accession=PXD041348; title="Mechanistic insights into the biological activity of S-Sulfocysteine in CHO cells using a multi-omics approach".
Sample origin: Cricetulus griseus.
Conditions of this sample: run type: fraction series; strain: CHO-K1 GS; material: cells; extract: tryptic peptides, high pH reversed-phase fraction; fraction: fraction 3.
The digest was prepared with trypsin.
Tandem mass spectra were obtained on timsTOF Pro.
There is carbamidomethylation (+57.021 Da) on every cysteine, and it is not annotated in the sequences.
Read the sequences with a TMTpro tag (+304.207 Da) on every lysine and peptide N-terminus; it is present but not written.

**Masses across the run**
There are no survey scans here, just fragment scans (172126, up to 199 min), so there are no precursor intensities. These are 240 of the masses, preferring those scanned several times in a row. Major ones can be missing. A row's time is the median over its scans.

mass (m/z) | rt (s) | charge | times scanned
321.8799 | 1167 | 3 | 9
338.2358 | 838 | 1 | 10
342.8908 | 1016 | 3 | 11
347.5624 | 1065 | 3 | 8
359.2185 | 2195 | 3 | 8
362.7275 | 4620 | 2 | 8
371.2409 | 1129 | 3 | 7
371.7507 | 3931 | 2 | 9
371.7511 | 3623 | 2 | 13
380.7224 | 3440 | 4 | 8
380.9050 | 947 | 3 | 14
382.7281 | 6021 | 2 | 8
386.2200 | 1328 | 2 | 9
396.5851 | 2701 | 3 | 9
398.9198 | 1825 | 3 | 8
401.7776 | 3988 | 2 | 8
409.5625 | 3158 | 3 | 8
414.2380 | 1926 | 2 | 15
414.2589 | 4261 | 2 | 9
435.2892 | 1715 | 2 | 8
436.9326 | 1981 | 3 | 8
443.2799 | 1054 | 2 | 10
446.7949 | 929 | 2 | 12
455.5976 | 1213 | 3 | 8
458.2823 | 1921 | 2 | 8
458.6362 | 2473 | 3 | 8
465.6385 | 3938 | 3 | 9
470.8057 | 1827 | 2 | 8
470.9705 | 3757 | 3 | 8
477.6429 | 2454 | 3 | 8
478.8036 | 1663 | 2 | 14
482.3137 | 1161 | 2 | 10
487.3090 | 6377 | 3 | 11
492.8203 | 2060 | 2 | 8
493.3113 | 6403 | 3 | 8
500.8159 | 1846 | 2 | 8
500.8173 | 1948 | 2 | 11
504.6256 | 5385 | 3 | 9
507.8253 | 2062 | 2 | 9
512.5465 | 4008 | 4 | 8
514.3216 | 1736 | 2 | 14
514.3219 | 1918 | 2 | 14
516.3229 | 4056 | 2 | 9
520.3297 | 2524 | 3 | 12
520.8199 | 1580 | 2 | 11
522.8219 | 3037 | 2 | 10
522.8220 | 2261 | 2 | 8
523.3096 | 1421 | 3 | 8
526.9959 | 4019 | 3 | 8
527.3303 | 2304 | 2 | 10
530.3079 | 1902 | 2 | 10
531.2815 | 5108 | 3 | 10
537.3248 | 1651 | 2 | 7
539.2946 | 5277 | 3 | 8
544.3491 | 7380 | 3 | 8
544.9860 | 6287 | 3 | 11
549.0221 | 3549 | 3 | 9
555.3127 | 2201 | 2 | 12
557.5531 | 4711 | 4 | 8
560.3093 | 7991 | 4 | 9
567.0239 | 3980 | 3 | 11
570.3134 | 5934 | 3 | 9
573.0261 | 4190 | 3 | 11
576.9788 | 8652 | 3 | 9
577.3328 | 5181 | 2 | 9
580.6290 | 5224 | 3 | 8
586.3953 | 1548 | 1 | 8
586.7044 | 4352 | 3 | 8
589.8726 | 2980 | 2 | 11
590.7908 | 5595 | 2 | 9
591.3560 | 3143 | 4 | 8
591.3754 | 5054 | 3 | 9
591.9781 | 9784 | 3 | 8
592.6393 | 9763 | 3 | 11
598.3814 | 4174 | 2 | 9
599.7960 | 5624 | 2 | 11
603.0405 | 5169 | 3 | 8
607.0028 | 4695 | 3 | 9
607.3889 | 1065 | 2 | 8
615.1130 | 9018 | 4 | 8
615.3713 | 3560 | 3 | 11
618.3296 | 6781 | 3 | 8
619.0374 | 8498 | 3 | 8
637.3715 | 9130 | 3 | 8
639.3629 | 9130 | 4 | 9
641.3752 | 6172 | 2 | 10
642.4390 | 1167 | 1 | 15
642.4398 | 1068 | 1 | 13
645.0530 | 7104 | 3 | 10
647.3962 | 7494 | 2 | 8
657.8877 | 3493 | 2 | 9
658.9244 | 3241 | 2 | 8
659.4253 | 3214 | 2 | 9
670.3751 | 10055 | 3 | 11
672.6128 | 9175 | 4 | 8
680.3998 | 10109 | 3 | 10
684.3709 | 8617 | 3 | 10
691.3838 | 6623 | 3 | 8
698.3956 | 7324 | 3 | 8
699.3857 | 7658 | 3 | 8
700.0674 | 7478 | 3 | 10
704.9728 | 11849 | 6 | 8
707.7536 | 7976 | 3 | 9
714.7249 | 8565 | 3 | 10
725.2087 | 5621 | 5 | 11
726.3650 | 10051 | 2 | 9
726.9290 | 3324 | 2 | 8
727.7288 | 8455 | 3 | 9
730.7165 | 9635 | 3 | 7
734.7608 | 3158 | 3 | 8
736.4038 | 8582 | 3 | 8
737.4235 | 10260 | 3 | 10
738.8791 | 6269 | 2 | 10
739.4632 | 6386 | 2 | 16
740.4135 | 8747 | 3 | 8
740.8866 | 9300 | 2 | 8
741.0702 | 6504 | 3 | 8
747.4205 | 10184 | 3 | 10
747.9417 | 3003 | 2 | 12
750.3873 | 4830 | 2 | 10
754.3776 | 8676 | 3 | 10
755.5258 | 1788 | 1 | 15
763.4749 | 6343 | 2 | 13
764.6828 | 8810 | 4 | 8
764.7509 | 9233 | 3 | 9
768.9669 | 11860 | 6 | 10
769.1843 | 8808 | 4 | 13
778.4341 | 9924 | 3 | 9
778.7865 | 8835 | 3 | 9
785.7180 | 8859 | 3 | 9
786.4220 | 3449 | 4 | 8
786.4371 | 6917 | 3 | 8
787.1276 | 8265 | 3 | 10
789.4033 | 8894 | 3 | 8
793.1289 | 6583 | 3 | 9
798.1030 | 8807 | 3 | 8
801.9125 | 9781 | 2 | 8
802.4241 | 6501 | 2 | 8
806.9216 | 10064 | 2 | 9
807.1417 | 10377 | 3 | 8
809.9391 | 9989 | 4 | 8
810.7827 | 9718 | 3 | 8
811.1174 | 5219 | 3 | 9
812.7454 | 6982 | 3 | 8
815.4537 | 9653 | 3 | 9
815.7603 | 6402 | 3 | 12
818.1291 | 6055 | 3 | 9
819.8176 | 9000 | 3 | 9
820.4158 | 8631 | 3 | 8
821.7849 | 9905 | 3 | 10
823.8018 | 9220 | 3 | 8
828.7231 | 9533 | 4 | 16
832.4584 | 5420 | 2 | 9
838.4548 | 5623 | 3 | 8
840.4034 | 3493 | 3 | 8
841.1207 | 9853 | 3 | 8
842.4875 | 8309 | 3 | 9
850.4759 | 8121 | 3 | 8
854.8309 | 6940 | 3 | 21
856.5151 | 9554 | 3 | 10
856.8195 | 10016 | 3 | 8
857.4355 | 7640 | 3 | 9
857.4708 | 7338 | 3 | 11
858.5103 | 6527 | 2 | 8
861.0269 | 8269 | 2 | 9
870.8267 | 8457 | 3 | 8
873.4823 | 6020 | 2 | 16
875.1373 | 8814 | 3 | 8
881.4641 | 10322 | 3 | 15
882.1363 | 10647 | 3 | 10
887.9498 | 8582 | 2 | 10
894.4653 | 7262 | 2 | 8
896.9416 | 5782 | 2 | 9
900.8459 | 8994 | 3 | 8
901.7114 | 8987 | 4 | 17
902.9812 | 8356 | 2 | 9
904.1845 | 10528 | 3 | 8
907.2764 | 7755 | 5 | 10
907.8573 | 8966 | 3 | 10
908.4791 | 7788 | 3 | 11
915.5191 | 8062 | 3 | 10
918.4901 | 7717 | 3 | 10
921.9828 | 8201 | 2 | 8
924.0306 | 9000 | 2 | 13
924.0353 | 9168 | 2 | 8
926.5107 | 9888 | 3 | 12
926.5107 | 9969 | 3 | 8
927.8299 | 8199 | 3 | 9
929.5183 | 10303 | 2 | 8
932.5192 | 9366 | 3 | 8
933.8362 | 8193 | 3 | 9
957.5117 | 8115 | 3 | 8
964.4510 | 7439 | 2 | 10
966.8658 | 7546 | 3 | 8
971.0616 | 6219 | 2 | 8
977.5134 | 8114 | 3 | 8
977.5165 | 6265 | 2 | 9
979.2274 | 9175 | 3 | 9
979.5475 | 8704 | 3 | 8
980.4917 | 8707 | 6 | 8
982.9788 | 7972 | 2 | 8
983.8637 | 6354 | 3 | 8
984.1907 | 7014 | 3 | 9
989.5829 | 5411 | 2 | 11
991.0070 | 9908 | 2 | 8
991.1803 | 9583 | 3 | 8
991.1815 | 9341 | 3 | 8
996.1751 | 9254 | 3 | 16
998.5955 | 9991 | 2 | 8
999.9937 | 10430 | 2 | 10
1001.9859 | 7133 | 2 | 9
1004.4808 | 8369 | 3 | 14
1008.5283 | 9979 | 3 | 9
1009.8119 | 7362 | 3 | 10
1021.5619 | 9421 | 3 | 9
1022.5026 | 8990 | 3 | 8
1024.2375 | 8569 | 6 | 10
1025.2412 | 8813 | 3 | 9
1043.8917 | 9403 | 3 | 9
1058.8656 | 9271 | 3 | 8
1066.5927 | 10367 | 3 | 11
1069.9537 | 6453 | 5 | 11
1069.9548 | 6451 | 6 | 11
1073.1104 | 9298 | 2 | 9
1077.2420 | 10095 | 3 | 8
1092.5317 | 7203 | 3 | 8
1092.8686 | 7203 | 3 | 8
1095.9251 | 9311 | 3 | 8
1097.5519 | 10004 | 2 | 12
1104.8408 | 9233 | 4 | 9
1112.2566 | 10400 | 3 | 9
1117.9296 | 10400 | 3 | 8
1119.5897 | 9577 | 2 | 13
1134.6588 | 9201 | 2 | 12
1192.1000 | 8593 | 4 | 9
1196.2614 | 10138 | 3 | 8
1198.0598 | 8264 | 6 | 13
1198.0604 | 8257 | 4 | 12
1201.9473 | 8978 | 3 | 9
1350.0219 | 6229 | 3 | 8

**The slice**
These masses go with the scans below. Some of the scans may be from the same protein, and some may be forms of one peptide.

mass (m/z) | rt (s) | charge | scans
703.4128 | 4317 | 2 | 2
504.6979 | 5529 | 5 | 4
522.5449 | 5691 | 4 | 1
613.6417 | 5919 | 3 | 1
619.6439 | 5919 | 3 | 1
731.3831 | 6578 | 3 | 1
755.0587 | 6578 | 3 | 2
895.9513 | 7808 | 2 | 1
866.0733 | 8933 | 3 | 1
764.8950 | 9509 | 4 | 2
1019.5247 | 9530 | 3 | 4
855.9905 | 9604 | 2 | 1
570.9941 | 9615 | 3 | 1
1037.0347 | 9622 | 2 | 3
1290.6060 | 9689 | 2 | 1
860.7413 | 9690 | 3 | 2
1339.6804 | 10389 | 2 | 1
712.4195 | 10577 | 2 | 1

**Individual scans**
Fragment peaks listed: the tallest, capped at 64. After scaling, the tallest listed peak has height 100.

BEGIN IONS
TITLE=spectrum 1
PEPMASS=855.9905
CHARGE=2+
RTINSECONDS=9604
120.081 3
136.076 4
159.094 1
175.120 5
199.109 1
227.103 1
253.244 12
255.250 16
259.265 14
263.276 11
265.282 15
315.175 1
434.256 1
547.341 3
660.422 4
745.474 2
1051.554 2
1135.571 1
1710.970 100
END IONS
Leading candidate: ELIPEYLNFIR - fairly high, 85%
From: Heat shock protein 90 alpha (cytosolic), class B member 1 (LOC100754792, A0A8C2MUK8)
Peak assignments:
1710.970: parent
175.120: y1
660.422: b3
136.076: imm. Y
120.081: imm. F
547.341: b2
1051.554: y8
434.256: b1

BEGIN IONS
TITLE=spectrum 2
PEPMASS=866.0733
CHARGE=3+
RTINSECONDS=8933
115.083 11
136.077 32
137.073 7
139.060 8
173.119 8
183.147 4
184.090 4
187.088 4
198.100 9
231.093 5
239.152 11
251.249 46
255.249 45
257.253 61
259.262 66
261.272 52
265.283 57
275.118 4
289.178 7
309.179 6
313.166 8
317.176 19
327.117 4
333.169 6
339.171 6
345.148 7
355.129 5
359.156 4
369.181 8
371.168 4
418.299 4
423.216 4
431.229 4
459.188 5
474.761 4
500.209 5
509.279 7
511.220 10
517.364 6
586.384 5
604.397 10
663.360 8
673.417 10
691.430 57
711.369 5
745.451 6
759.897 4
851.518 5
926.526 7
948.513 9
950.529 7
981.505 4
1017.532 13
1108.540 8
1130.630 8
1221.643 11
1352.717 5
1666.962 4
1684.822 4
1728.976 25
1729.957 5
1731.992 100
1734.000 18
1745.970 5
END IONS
Leading candidate: LVSSPCCIVTSTYGWTANM(ox)E - medium, 80%
From: Heat shock protein 90 alpha (cytosolic), class B member 1 (LOC100754792, A0A8C2MUK8), if the peptide is right
Peak assignments:
691.430: b4
136.077: imm. Y
1221.643: b8
604.397: b3
673.417: b4-H2O
948.513: b6
1108.540: b7
517.364: b2
586.384: b3-H2O
418.299: b1

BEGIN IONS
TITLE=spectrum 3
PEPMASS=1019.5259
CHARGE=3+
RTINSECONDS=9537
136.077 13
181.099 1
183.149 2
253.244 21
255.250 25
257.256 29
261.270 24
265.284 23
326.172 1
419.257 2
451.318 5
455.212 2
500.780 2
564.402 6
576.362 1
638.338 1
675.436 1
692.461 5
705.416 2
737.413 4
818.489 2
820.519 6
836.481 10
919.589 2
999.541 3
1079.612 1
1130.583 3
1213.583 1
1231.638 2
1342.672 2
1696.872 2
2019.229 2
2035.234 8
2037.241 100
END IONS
Leading candidate: GFEVVYMTEPIDEYCVQQLK - high, 99%
From: Heat shock protein 90 alpha (cytosolic), class B member 1 (LOC100754792, A0A8C2MUK8)
Peak assignments:
136.077: imm. Y
836.481: b5
564.402: y2
820.519: y4
451.318: y1
692.461: y3
737.413: b4
999.541: b6
1130.583: b7
1342.672: b9-H2O
1696.872: y11
1231.638: b8
455.212: internal EPID
919.589: y5
638.338: b3
1079.612: y6
326.172: internal PID
675.436: y3-NH3

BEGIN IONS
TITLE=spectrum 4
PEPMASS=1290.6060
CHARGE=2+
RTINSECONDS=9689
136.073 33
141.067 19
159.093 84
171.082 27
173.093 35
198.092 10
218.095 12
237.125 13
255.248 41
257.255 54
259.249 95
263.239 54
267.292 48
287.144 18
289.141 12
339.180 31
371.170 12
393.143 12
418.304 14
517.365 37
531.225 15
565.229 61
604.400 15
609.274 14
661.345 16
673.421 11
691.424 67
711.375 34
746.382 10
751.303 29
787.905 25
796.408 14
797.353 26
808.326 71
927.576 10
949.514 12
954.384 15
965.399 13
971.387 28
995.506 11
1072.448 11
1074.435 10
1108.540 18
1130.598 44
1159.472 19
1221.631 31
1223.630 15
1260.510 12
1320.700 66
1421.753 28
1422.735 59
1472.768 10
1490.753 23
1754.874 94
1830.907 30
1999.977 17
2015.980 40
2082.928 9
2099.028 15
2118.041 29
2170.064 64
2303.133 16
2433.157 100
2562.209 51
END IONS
Leading candidate: LVSSPCCIVTSTYGWTANME - high, 99%
From: Heat shock protein 90 alpha (cytosolic), class B member 1 (LOC100754792, A0A8C2MUK8)
Peak assignments:
2433.157: b19
1754.874: b13-H2O
159.093: imm. W
808.326: y7
691.424: b4
1320.700: b9
2170.064: b17-H2O
565.229: y5
2015.980: b15
517.365: b2
173.093: internal TA
136.073: imm. Y
1221.631: b8
751.303: y6
971.387: y8
1421.753: b10
1490.753: b11-H2O
1159.472: y10
1108.540: b7
604.400: b3
954.384: y8-NH3
2099.028: b16-H2O
418.304: b1
1260.510: y11
393.143: y3
673.421: b4-H2O
1072.448: y9

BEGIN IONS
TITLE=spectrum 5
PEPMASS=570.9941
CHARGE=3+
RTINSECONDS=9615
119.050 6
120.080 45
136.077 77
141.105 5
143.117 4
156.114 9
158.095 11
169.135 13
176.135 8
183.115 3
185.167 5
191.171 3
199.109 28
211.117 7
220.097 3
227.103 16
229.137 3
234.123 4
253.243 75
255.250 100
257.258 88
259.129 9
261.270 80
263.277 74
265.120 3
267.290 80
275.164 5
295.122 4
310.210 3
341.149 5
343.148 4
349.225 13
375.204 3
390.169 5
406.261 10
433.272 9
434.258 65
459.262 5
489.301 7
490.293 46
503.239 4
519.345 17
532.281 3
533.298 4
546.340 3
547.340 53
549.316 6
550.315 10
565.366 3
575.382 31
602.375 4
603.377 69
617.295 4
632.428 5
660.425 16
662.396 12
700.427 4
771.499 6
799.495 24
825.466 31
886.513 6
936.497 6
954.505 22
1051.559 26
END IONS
The same neutral mass as scan 1, at another charge and at about the same time. Shared peaks include scan 1's b1, b2, b3 and y8.
Leading candidate: ELIPEYLNFIR - high, 99%
From: Heat shock protein 90 alpha (cytosolic), class B member 1 (LOC100754792, A0A8C2MUK8)
Peak assignments:
136.077: imm. Y
434.258: b1
547.340: b2
120.080: imm. F
825.466: y6
1051.559: y8
954.505: y7
519.345: a2
660.425: b3
662.396: y5
158.095: y1-NH3
406.261: a1
549.316: y4
886.513: b5
936.497: y7-H2O
275.164: y4(2+)
632.428: a3
390.169: internal PEY
617.295: internal PEYLN
375.204: internal LNF
532.281: y4-NH3

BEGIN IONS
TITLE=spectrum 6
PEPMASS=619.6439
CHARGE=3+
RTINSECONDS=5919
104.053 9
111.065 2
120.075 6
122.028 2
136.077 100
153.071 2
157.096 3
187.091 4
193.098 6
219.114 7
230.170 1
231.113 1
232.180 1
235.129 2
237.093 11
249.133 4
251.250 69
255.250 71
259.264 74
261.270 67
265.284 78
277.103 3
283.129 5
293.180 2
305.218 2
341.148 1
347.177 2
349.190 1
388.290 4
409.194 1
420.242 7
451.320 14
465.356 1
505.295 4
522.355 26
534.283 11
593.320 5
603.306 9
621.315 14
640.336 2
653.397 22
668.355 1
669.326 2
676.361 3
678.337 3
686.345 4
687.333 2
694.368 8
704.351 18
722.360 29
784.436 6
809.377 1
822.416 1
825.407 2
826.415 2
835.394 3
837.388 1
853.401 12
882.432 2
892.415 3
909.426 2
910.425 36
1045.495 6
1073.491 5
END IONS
Leading candidate: DNSTMGYMMAK - high, 99%
From: Heat shock protein 90 alpha (cytosolic), class B member 1 (LOC100754792, A0A8C2MUK8)
Peak assignments:
136.077: imm. Y
910.425: b6
722.360: b4
522.355: y2
653.397: y3
704.351: b4-H2O
451.320: y1
621.315: b3
853.401: b5
534.283: b2
603.306: b3-H2O
104.053: imm. M
694.368: a4
420.242: b1
1045.495: a7
784.436: y4
593.320: a3
1073.491: b7
892.415: b6-H2O
835.394: b5-H2O
882.432: a6
825.407: a5

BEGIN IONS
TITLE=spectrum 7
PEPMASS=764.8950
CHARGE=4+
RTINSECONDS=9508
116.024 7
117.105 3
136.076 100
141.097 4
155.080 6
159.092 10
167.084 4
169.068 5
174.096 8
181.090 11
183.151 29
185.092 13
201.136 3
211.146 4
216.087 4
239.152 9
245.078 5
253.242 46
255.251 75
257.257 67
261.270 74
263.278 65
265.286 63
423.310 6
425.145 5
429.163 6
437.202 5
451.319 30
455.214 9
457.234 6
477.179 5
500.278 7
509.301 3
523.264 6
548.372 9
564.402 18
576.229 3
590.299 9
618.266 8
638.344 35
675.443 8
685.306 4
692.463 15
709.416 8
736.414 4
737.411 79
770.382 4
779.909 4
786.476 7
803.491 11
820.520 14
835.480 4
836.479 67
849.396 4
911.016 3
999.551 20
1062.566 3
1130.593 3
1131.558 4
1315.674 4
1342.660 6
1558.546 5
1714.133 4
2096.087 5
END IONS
The same neutral mass as scan 3, in a different charge state and at about the same time. Recurring here: scan 3's b4, b5, b6, b7, y1, y2, y3 and y4.
Leading candidate: GFEVVYMTEPIDEYCVQQLK - high, 99%
From: Heat shock protein 90 alpha (cytosolic), class B member 1 (LOC100754792, A0A8C2MUK8)
Peak assignments:
136.076: imm. Y
737.411: b4
836.479: b5
638.344: b3
451.319: y1
999.551: b6
564.402: y2
692.463: y3
820.520: y4
803.491: y4-NH3
455.214: internal EPID
709.416: a4
675.443: y3-NH3
1342.660: b9-H2O
1130.593: b7
509.301: b2

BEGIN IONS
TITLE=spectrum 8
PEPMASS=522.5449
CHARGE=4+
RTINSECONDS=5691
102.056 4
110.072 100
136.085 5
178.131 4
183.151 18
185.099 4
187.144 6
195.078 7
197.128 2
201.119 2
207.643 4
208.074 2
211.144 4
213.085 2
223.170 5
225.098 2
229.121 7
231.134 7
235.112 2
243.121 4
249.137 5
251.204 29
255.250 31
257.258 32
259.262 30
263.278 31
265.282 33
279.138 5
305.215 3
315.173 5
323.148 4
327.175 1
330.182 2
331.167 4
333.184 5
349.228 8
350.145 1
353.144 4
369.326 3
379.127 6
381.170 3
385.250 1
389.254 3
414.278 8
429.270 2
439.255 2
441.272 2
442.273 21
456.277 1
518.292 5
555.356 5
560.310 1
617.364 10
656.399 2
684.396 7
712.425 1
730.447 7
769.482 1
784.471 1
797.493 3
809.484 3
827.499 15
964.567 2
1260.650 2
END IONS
Leading candidate: HLEINPDHPIVETLR - high, 99%
From: Heat shock protein 90 alpha (cytosolic), class B member 1 (LOC100754792, A0A8C2MUK8)
Peak assignments:
110.072: imm. H
442.273: b1
827.499: y7
617.364: y5
414.278: a1
730.447: y6
684.396: b3
518.292: y4
555.356: b2
102.056: imm. E
305.215: intact tag
389.254: y3
797.493: b4
809.484: y7-H2O
656.399: a3
964.567: y8
1260.650: b8
439.255: internal PIVE
712.425: y6-H2O
350.145: internal PDH

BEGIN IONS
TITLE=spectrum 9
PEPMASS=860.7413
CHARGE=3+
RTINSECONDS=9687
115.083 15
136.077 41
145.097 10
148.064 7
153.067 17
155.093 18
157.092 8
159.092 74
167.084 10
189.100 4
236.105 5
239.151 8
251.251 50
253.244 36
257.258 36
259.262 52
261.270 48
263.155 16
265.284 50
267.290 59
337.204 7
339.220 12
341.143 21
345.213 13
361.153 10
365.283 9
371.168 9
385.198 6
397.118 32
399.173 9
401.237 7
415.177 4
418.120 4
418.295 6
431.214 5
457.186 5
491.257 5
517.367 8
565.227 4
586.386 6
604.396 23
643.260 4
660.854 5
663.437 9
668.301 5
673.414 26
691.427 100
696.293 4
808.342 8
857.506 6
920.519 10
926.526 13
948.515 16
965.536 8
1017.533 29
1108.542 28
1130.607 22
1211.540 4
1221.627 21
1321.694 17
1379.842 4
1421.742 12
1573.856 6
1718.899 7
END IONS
The same neutral mass as scan 4, at another charge and at about the same time. The peaks in common include scan 4's b1, b2, b3, b4, b7, b8, b10 and y5.
Leading candidate: LVSSPCCIVTSTYGWTANME - high, 99%
From: Heat shock protein 90 alpha (cytosolic), class B member 1 (LOC100754792, A0A8C2MUK8)
Peak assignments:
691.427: b4
159.092: imm. W
136.077: imm. Y
1108.542: b7
673.414: b4-H2O
604.396: b3
1221.627: b8
948.515: b6
1421.742: b10
920.519: a6
663.437: a4
517.367: b2
401.237: internal IVTS
586.386: b3-H2O
418.295: b1
418.120: internal PCC
565.227: y5

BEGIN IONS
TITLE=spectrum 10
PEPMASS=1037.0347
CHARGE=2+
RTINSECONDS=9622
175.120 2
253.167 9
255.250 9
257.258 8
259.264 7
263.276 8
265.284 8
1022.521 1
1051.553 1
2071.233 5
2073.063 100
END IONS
Relative to scan 1, this peptide measures about 362.09 Da heavier. Recurring here: that scan's y1 and y8. Shifted by that mass: scan 1's b3 to 1022.521 (b6 here).
Leading candidate: SCDELIPEYLNFIR - low, 60%
From: Heat shock protein 90 alpha (cytosolic), class B member 1 (LOC100754792, A0A8C2MUK8), if the peptide is right
Peak assignments:
2073.063: parent
175.120: y1
1022.521: b6
1051.553: y8

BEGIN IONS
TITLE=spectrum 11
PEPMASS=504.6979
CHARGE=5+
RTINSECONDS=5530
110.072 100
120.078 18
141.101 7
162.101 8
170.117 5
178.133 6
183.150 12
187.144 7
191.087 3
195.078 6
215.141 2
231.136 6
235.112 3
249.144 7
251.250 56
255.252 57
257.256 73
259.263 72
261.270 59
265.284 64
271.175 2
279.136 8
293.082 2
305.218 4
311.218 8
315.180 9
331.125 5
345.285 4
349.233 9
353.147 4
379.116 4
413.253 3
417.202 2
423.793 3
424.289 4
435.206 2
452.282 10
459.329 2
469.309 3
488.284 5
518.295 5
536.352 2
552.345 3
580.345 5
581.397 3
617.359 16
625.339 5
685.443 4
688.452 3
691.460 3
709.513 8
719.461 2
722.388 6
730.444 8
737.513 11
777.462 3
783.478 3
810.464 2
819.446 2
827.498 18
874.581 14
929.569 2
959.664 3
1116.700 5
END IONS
Relative to scan 8, this peptide measures about 432.30 Da heavier. The peaks in common include scan 8's y4, y5, y6 and y7. Shifted by that mass: scan 8's b1 to 874.581 (b2 here), b3 to 1116.700 (b4 here).
Leading candidate: KHLEINPDHPIVETLR - fairly high, 90%
From: Heat shock protein 90 alpha (cytosolic), class B member 1 (LOC100754792, A0A8C2MUK8)
Peak assignments:
110.072: imm. H
827.498: y7
617.359: y5
874.581: b2
737.513: b1
709.513: a1
730.444: y6
518.295: y4
1116.700: b4
959.664: a3
810.464: y7-NH3
271.175: y2-NH3
Likely co-fragmented peptide: FQIPPHAELR/3 at m/z 504.63, with y4 488.284, y5 625.339, y6 722.388, y7 819.446

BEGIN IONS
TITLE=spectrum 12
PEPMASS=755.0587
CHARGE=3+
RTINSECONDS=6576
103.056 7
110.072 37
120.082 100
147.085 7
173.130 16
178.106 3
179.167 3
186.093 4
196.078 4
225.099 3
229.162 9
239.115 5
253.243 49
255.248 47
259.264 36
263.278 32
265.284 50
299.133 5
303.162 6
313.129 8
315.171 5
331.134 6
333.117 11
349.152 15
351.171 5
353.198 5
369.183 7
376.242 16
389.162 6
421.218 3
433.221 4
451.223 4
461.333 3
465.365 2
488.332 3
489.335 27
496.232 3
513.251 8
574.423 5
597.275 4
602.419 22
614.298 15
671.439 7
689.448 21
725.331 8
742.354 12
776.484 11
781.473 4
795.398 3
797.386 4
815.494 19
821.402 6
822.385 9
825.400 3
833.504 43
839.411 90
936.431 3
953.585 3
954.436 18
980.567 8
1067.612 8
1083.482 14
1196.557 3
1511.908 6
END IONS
Leading candidate: ALLSSGFSLEDPQTHSNR - high, 99%
From: Heat shock protein 90 alpha (cytosolic), class B member 1 (LOC100754792, A0A8C2MUK8)
Peak assignments:
120.082: imm. F
839.411: y7
833.504: b6
110.072: imm. H
489.335: b2
602.419: b3
689.448: b4
815.494: b6-H2O
954.436: y8
614.298: y5
1083.482: y9
742.354: y6
776.484: b5
822.385: y7-NH3
980.567: b7
513.251: y4
725.331: y6-NH3
1067.612: b8
671.439: b4-H2O
821.402: y7-H2O
239.115: internal TH
574.423: a3
597.275: y5-NH3
461.333: a2
936.431: y8-H2O
496.232: y4-NH3
225.099: internal HS
1196.557: y10

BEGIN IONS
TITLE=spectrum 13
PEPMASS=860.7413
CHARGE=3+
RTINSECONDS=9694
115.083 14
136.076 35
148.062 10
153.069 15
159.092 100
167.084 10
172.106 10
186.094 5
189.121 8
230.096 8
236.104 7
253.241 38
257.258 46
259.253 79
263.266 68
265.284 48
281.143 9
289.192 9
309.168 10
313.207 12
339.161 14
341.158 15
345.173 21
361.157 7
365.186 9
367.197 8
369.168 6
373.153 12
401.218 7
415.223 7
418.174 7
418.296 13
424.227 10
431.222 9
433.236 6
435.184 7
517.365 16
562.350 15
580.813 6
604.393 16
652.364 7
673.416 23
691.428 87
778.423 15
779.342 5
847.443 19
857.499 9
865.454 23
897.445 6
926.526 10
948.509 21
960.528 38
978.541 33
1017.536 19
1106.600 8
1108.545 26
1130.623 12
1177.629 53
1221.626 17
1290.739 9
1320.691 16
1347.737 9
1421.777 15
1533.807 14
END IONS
The same precursor as scan 9 and at about the same time. Shared peaks include scan 9's b1, b2, b3, b4, b6, b7 and b8.
Leading candidate: LVSSPCCIVTSTYGWTANME - fairly high, 90%
From: Heat shock protein 90 alpha (cytosolic), class B member 1 (LOC100754792, A0A8C2MUK8)
Peak assignments:
159.092: imm. W
691.428: b4
136.076: imm. Y
1108.545: b7
673.416: b4-H2O
948.509: b6
1221.626: b8
517.365: b2
1320.691: b9
604.393: b3
418.296: b1
148.062: y1
418.174: internal TANM

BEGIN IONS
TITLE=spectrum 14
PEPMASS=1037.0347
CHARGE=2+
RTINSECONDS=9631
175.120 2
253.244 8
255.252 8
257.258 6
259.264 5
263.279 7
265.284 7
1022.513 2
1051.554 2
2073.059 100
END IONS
Relative to scan 1, this peptide measures about 362.09 Da heavier. Shared peaks include scan 1's y1 and y8. Shifted by that mass: that scan's b3 to 1022.513 (b6 here).
Leading candidate: SCDELIPEYLNFIR - low, 60%
From: Heat shock protein 90 alpha (cytosolic), class B member 1 (LOC100754792, A0A8C2MUK8), if the peptide is right
Peak assignments:
2073.059: parent
1022.513: b6
1051.554: y8
175.120: y1

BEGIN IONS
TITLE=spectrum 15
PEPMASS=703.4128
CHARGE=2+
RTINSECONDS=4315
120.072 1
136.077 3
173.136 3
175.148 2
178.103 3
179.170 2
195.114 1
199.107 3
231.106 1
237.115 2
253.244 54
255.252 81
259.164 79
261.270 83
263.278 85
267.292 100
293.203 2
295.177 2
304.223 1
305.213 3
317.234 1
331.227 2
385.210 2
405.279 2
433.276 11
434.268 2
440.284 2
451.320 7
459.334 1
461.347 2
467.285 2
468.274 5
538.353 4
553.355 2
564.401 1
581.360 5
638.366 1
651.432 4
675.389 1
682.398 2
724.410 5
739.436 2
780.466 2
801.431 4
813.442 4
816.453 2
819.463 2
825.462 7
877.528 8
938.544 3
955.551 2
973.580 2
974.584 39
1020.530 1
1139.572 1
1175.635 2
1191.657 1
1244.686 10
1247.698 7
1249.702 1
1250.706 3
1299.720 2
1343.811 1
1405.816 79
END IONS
Leading candidate: YITGESK - medium, 75%
From: Heat shock protein 90 alpha (cytosolic), class B member 1 (LOC100754792, A0A8C2MUK8), if the peptide is right
Peak assignments:
1405.816: parent
825.462: y5
451.320: y1
581.360: b2
724.410: y4
468.274: b1
538.353: y2
136.077: imm. Y
938.544: y6
305.213: intact tag
739.436: b4
440.284: a1
682.398: b3

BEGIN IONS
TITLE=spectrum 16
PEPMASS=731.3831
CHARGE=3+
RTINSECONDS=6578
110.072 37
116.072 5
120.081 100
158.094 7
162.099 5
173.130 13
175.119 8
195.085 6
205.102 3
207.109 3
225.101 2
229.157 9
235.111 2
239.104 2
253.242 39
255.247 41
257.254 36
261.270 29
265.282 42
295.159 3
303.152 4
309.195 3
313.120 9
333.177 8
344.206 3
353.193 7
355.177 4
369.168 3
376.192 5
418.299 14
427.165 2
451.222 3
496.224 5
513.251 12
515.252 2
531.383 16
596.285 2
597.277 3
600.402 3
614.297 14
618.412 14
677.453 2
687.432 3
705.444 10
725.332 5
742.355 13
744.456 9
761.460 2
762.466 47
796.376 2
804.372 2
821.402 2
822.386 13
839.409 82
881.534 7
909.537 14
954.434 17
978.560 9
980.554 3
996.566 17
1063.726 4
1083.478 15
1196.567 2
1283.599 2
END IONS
Compared with scan 12, the neutral mass is about 71.03 Da lighter. Recurring here: that scan's y4, y5, y6, y7, y8, y9 and y10. Shifted by that mass: that scan's b2 to 418.299 (b1 here), b3 to 531.383 (b2 here), b4 to 618.412 (b3 here), b5 to 705.444 (b4 here), b6 to 762.466 (b5 here).
Leading candidate: LLSSGFSLEDPQTHSNR - high, 99%
From: Heat shock protein 90 alpha (cytosolic), class B member 1 (LOC100754792, A0A8C2MUK8)
Peak assignments:
120.081: imm. F
839.409: y7
762.466: b5
110.072: imm. H
996.566: b7
954.434: y8
531.383: b2
1083.478: y9
418.299: b1
909.537: b6
614.297: y5
618.412: b3
742.355: y6
822.386: y7-NH3
513.251: y4
705.444: b4
978.560: b7-H2O
744.456: b5-H2O
175.119: y1
881.534: a6
158.094: y1-NH3
496.224: y4-NH3
376.192: y3
725.332: y6-NH3
600.402: b3-H2O
597.277: y5-NH3
687.432: b4-H2O
1283.599: y11
821.402: y7-H2O
677.453: a4
1196.567: y10
596.285: y5-H2O

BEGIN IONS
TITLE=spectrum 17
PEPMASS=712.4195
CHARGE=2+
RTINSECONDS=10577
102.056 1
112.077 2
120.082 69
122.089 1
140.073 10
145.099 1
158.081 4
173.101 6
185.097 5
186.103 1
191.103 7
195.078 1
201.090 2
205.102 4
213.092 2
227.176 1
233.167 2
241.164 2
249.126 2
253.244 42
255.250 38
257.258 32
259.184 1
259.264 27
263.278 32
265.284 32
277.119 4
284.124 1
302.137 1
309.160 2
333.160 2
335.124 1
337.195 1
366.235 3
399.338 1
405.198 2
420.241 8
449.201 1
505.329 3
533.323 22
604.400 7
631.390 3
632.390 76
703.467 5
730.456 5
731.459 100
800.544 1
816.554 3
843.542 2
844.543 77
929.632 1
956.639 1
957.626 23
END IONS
Leading candidate: DLVVLLFETA - high, 99%
From: Heat shock protein 90 alpha (cytosolic), class B member 1 (LOC100754792, A0A8C2MUK8)
Peak assignments:
731.459: b4
844.543: b5
632.390: b3
120.082: imm. F
957.626: b6
533.323: b2
420.241: b1
191.103: y2
604.400: a3
703.467: a4
277.119: internal FE
505.329: a2
929.632: a6
227.176: internal LL
102.056: imm. E
449.201: y4-H2O
302.137: y3-H2O

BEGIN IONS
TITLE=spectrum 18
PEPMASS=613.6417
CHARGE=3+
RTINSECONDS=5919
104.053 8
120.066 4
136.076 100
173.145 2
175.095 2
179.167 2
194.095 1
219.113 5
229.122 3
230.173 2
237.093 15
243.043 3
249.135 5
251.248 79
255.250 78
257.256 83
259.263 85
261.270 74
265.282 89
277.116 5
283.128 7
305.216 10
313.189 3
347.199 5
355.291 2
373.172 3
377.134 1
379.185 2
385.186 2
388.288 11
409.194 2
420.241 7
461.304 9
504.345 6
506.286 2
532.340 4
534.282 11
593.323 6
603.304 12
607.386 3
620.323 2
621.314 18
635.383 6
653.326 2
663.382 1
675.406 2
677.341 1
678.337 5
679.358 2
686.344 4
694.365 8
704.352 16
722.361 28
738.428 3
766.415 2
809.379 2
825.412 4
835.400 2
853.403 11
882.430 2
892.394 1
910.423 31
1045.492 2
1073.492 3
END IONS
Leading candidate: not identified

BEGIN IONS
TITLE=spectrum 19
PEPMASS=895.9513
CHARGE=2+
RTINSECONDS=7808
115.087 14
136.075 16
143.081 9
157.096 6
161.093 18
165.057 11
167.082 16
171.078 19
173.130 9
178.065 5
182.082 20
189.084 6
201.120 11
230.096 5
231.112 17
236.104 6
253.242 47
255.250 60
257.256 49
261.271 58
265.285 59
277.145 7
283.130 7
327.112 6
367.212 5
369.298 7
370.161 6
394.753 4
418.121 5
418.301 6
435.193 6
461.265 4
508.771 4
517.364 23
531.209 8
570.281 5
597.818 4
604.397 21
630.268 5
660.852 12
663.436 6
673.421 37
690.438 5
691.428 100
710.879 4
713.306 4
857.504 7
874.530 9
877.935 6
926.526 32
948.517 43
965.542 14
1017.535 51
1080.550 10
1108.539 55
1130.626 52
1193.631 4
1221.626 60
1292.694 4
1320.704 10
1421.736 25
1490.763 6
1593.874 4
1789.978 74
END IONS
Against scan 4, the neutral mass is about 789.31 Da lighter. The peaks in common include scan 4's b1, b2, b3, b4, b7, b8, b9 and b10. Shifted by that mass: that scan's y8 to 182.082 (y1 here), y9 to 283.130 (y2 here), y10 to 370.161 (y3 here).
Leading candidate: LVSSPCCIVTSTY - high, 99%
From: Heat shock protein 90 alpha (cytosolic), class B member 1 (LOC100754792, A0A8C2MUK8)
Peak assignments:
691.428: b4
1221.626: b8
1108.539: b7
948.517: b6
673.421: b4-H2O
1421.736: b10
517.364: b2
604.397: b3
182.082: y1
136.075: imm. Y
1320.704: b9
1080.550: a7
531.209: internal PCCI
283.130: y2
1490.763: b11-H2O
663.436: a4
418.301: b1
370.161: y3
418.121: internal PCC
570.281: y5
1193.631: a8

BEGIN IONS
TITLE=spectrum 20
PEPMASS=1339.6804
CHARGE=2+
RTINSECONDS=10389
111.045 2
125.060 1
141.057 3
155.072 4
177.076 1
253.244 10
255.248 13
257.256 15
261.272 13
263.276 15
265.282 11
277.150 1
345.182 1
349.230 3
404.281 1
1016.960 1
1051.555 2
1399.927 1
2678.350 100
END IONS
Leading candidate: VFIMDSCDELIPEYLNFIR - low, 60%
From: Heat shock protein 90 alpha (cytosolic), class B member 1 (LOC100754792, A0A8C2MUK8), if the peptide is right
Peak assignments:
2678.350: parent
1051.555: y8
404.281: b1

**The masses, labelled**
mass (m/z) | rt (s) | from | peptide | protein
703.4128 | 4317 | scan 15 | YITGESK (uncertain) | Heat shock protein 90 alpha (cytosolic), class B member 1 (A0A8C2MUK8), if the peptide is right
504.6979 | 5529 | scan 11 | KHLEINPDHPIVETLR | Heat shock protein 90 alpha (cytosolic), class B member 1 (A0A8C2MUK8)
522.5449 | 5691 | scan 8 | HLEINPDHPIVETLR | Heat shock protein 90 alpha (cytosolic), class B member 1 (A0A8C2MUK8)
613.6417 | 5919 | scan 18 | unlabelled | -
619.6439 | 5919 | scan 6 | DNSTMGYMMAK | Heat shock protein 90 alpha (cytosolic), class B member 1 (A0A8C2MUK8)
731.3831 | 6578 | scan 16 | LLSSGFSLEDPQTHSNR | Heat shock protein 90 alpha (cytosolic), class B member 1 (A0A8C2MUK8)
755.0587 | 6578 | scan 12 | ALLSSGFSLEDPQTHSNR | Heat shock protein 90 alpha (cytosolic), class B member 1 (A0A8C2MUK8)
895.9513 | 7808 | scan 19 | LVSSPCCIVTSTY | Heat shock protein 90 alpha (cytosolic), class B member 1 (A0A8C2MUK8)
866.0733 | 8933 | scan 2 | LVSSPCCIVTSTYGWTANM(ox)E (uncertain) | Heat shock protein 90 alpha (cytosolic), class B member 1 (A0A8C2MUK8), if the peptide is right
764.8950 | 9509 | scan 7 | GFEVVYMTEPIDEYCVQQLK | Heat shock protein 90 alpha (cytosolic), class B member 1 (A0A8C2MUK8)
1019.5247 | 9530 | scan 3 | GFEVVYMTEPIDEYCVQQLK | Heat shock protein 90 alpha (cytosolic), class B member 1 (A0A8C2MUK8)
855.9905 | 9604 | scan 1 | ELIPEYLNFIR | Heat shock protein 90 alpha (cytosolic), class B member 1 (A0A8C2MUK8)
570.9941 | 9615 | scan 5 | ELIPEYLNFIR | Heat shock protein 90 alpha (cytosolic), class B member 1 (A0A8C2MUK8)
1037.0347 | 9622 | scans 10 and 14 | SCDELIPEYLNFIR (uncertain) | Heat shock protein 90 alpha (cytosolic), class B member 1 (A0A8C2MUK8), if the peptide is right
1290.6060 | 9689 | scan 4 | LVSSPCCIVTSTYGWTANME | Heat shock protein 90 alpha (cytosolic), class B member 1 (A0A8C2MUK8)
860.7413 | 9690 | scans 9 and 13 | LVSSPCCIVTSTYGWTANME | Heat shock protein 90 alpha (cytosolic), class B member 1 (A0A8C2MUK8)
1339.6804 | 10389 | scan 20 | VFIMDSCDELIPEYLNFIR (uncertain) | Heat shock protein 90 alpha (cytosolic), class B member 1 (A0A8C2MUK8), if the peptide is right
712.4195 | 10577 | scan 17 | DLVVLLFETA | Heat shock protein 90 alpha (cytosolic), class B member 1 (A0A8C2MUK8)

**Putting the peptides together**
- Scans 1, 3, 4, 5, 6, 7, 8, 9, 11, 12, 13, 16, 17 and 19: 10 peptides of Heat shock protein 90 alpha (cytosolic), class B member 1 (LOC100754792, A0A8C2MUK8). These scans cover residues 368-378, 507-526, 584-603, 613-639 and 653-679 of its 724 residues. Scans 2, 10, 14, 15 and 20 may belong here too.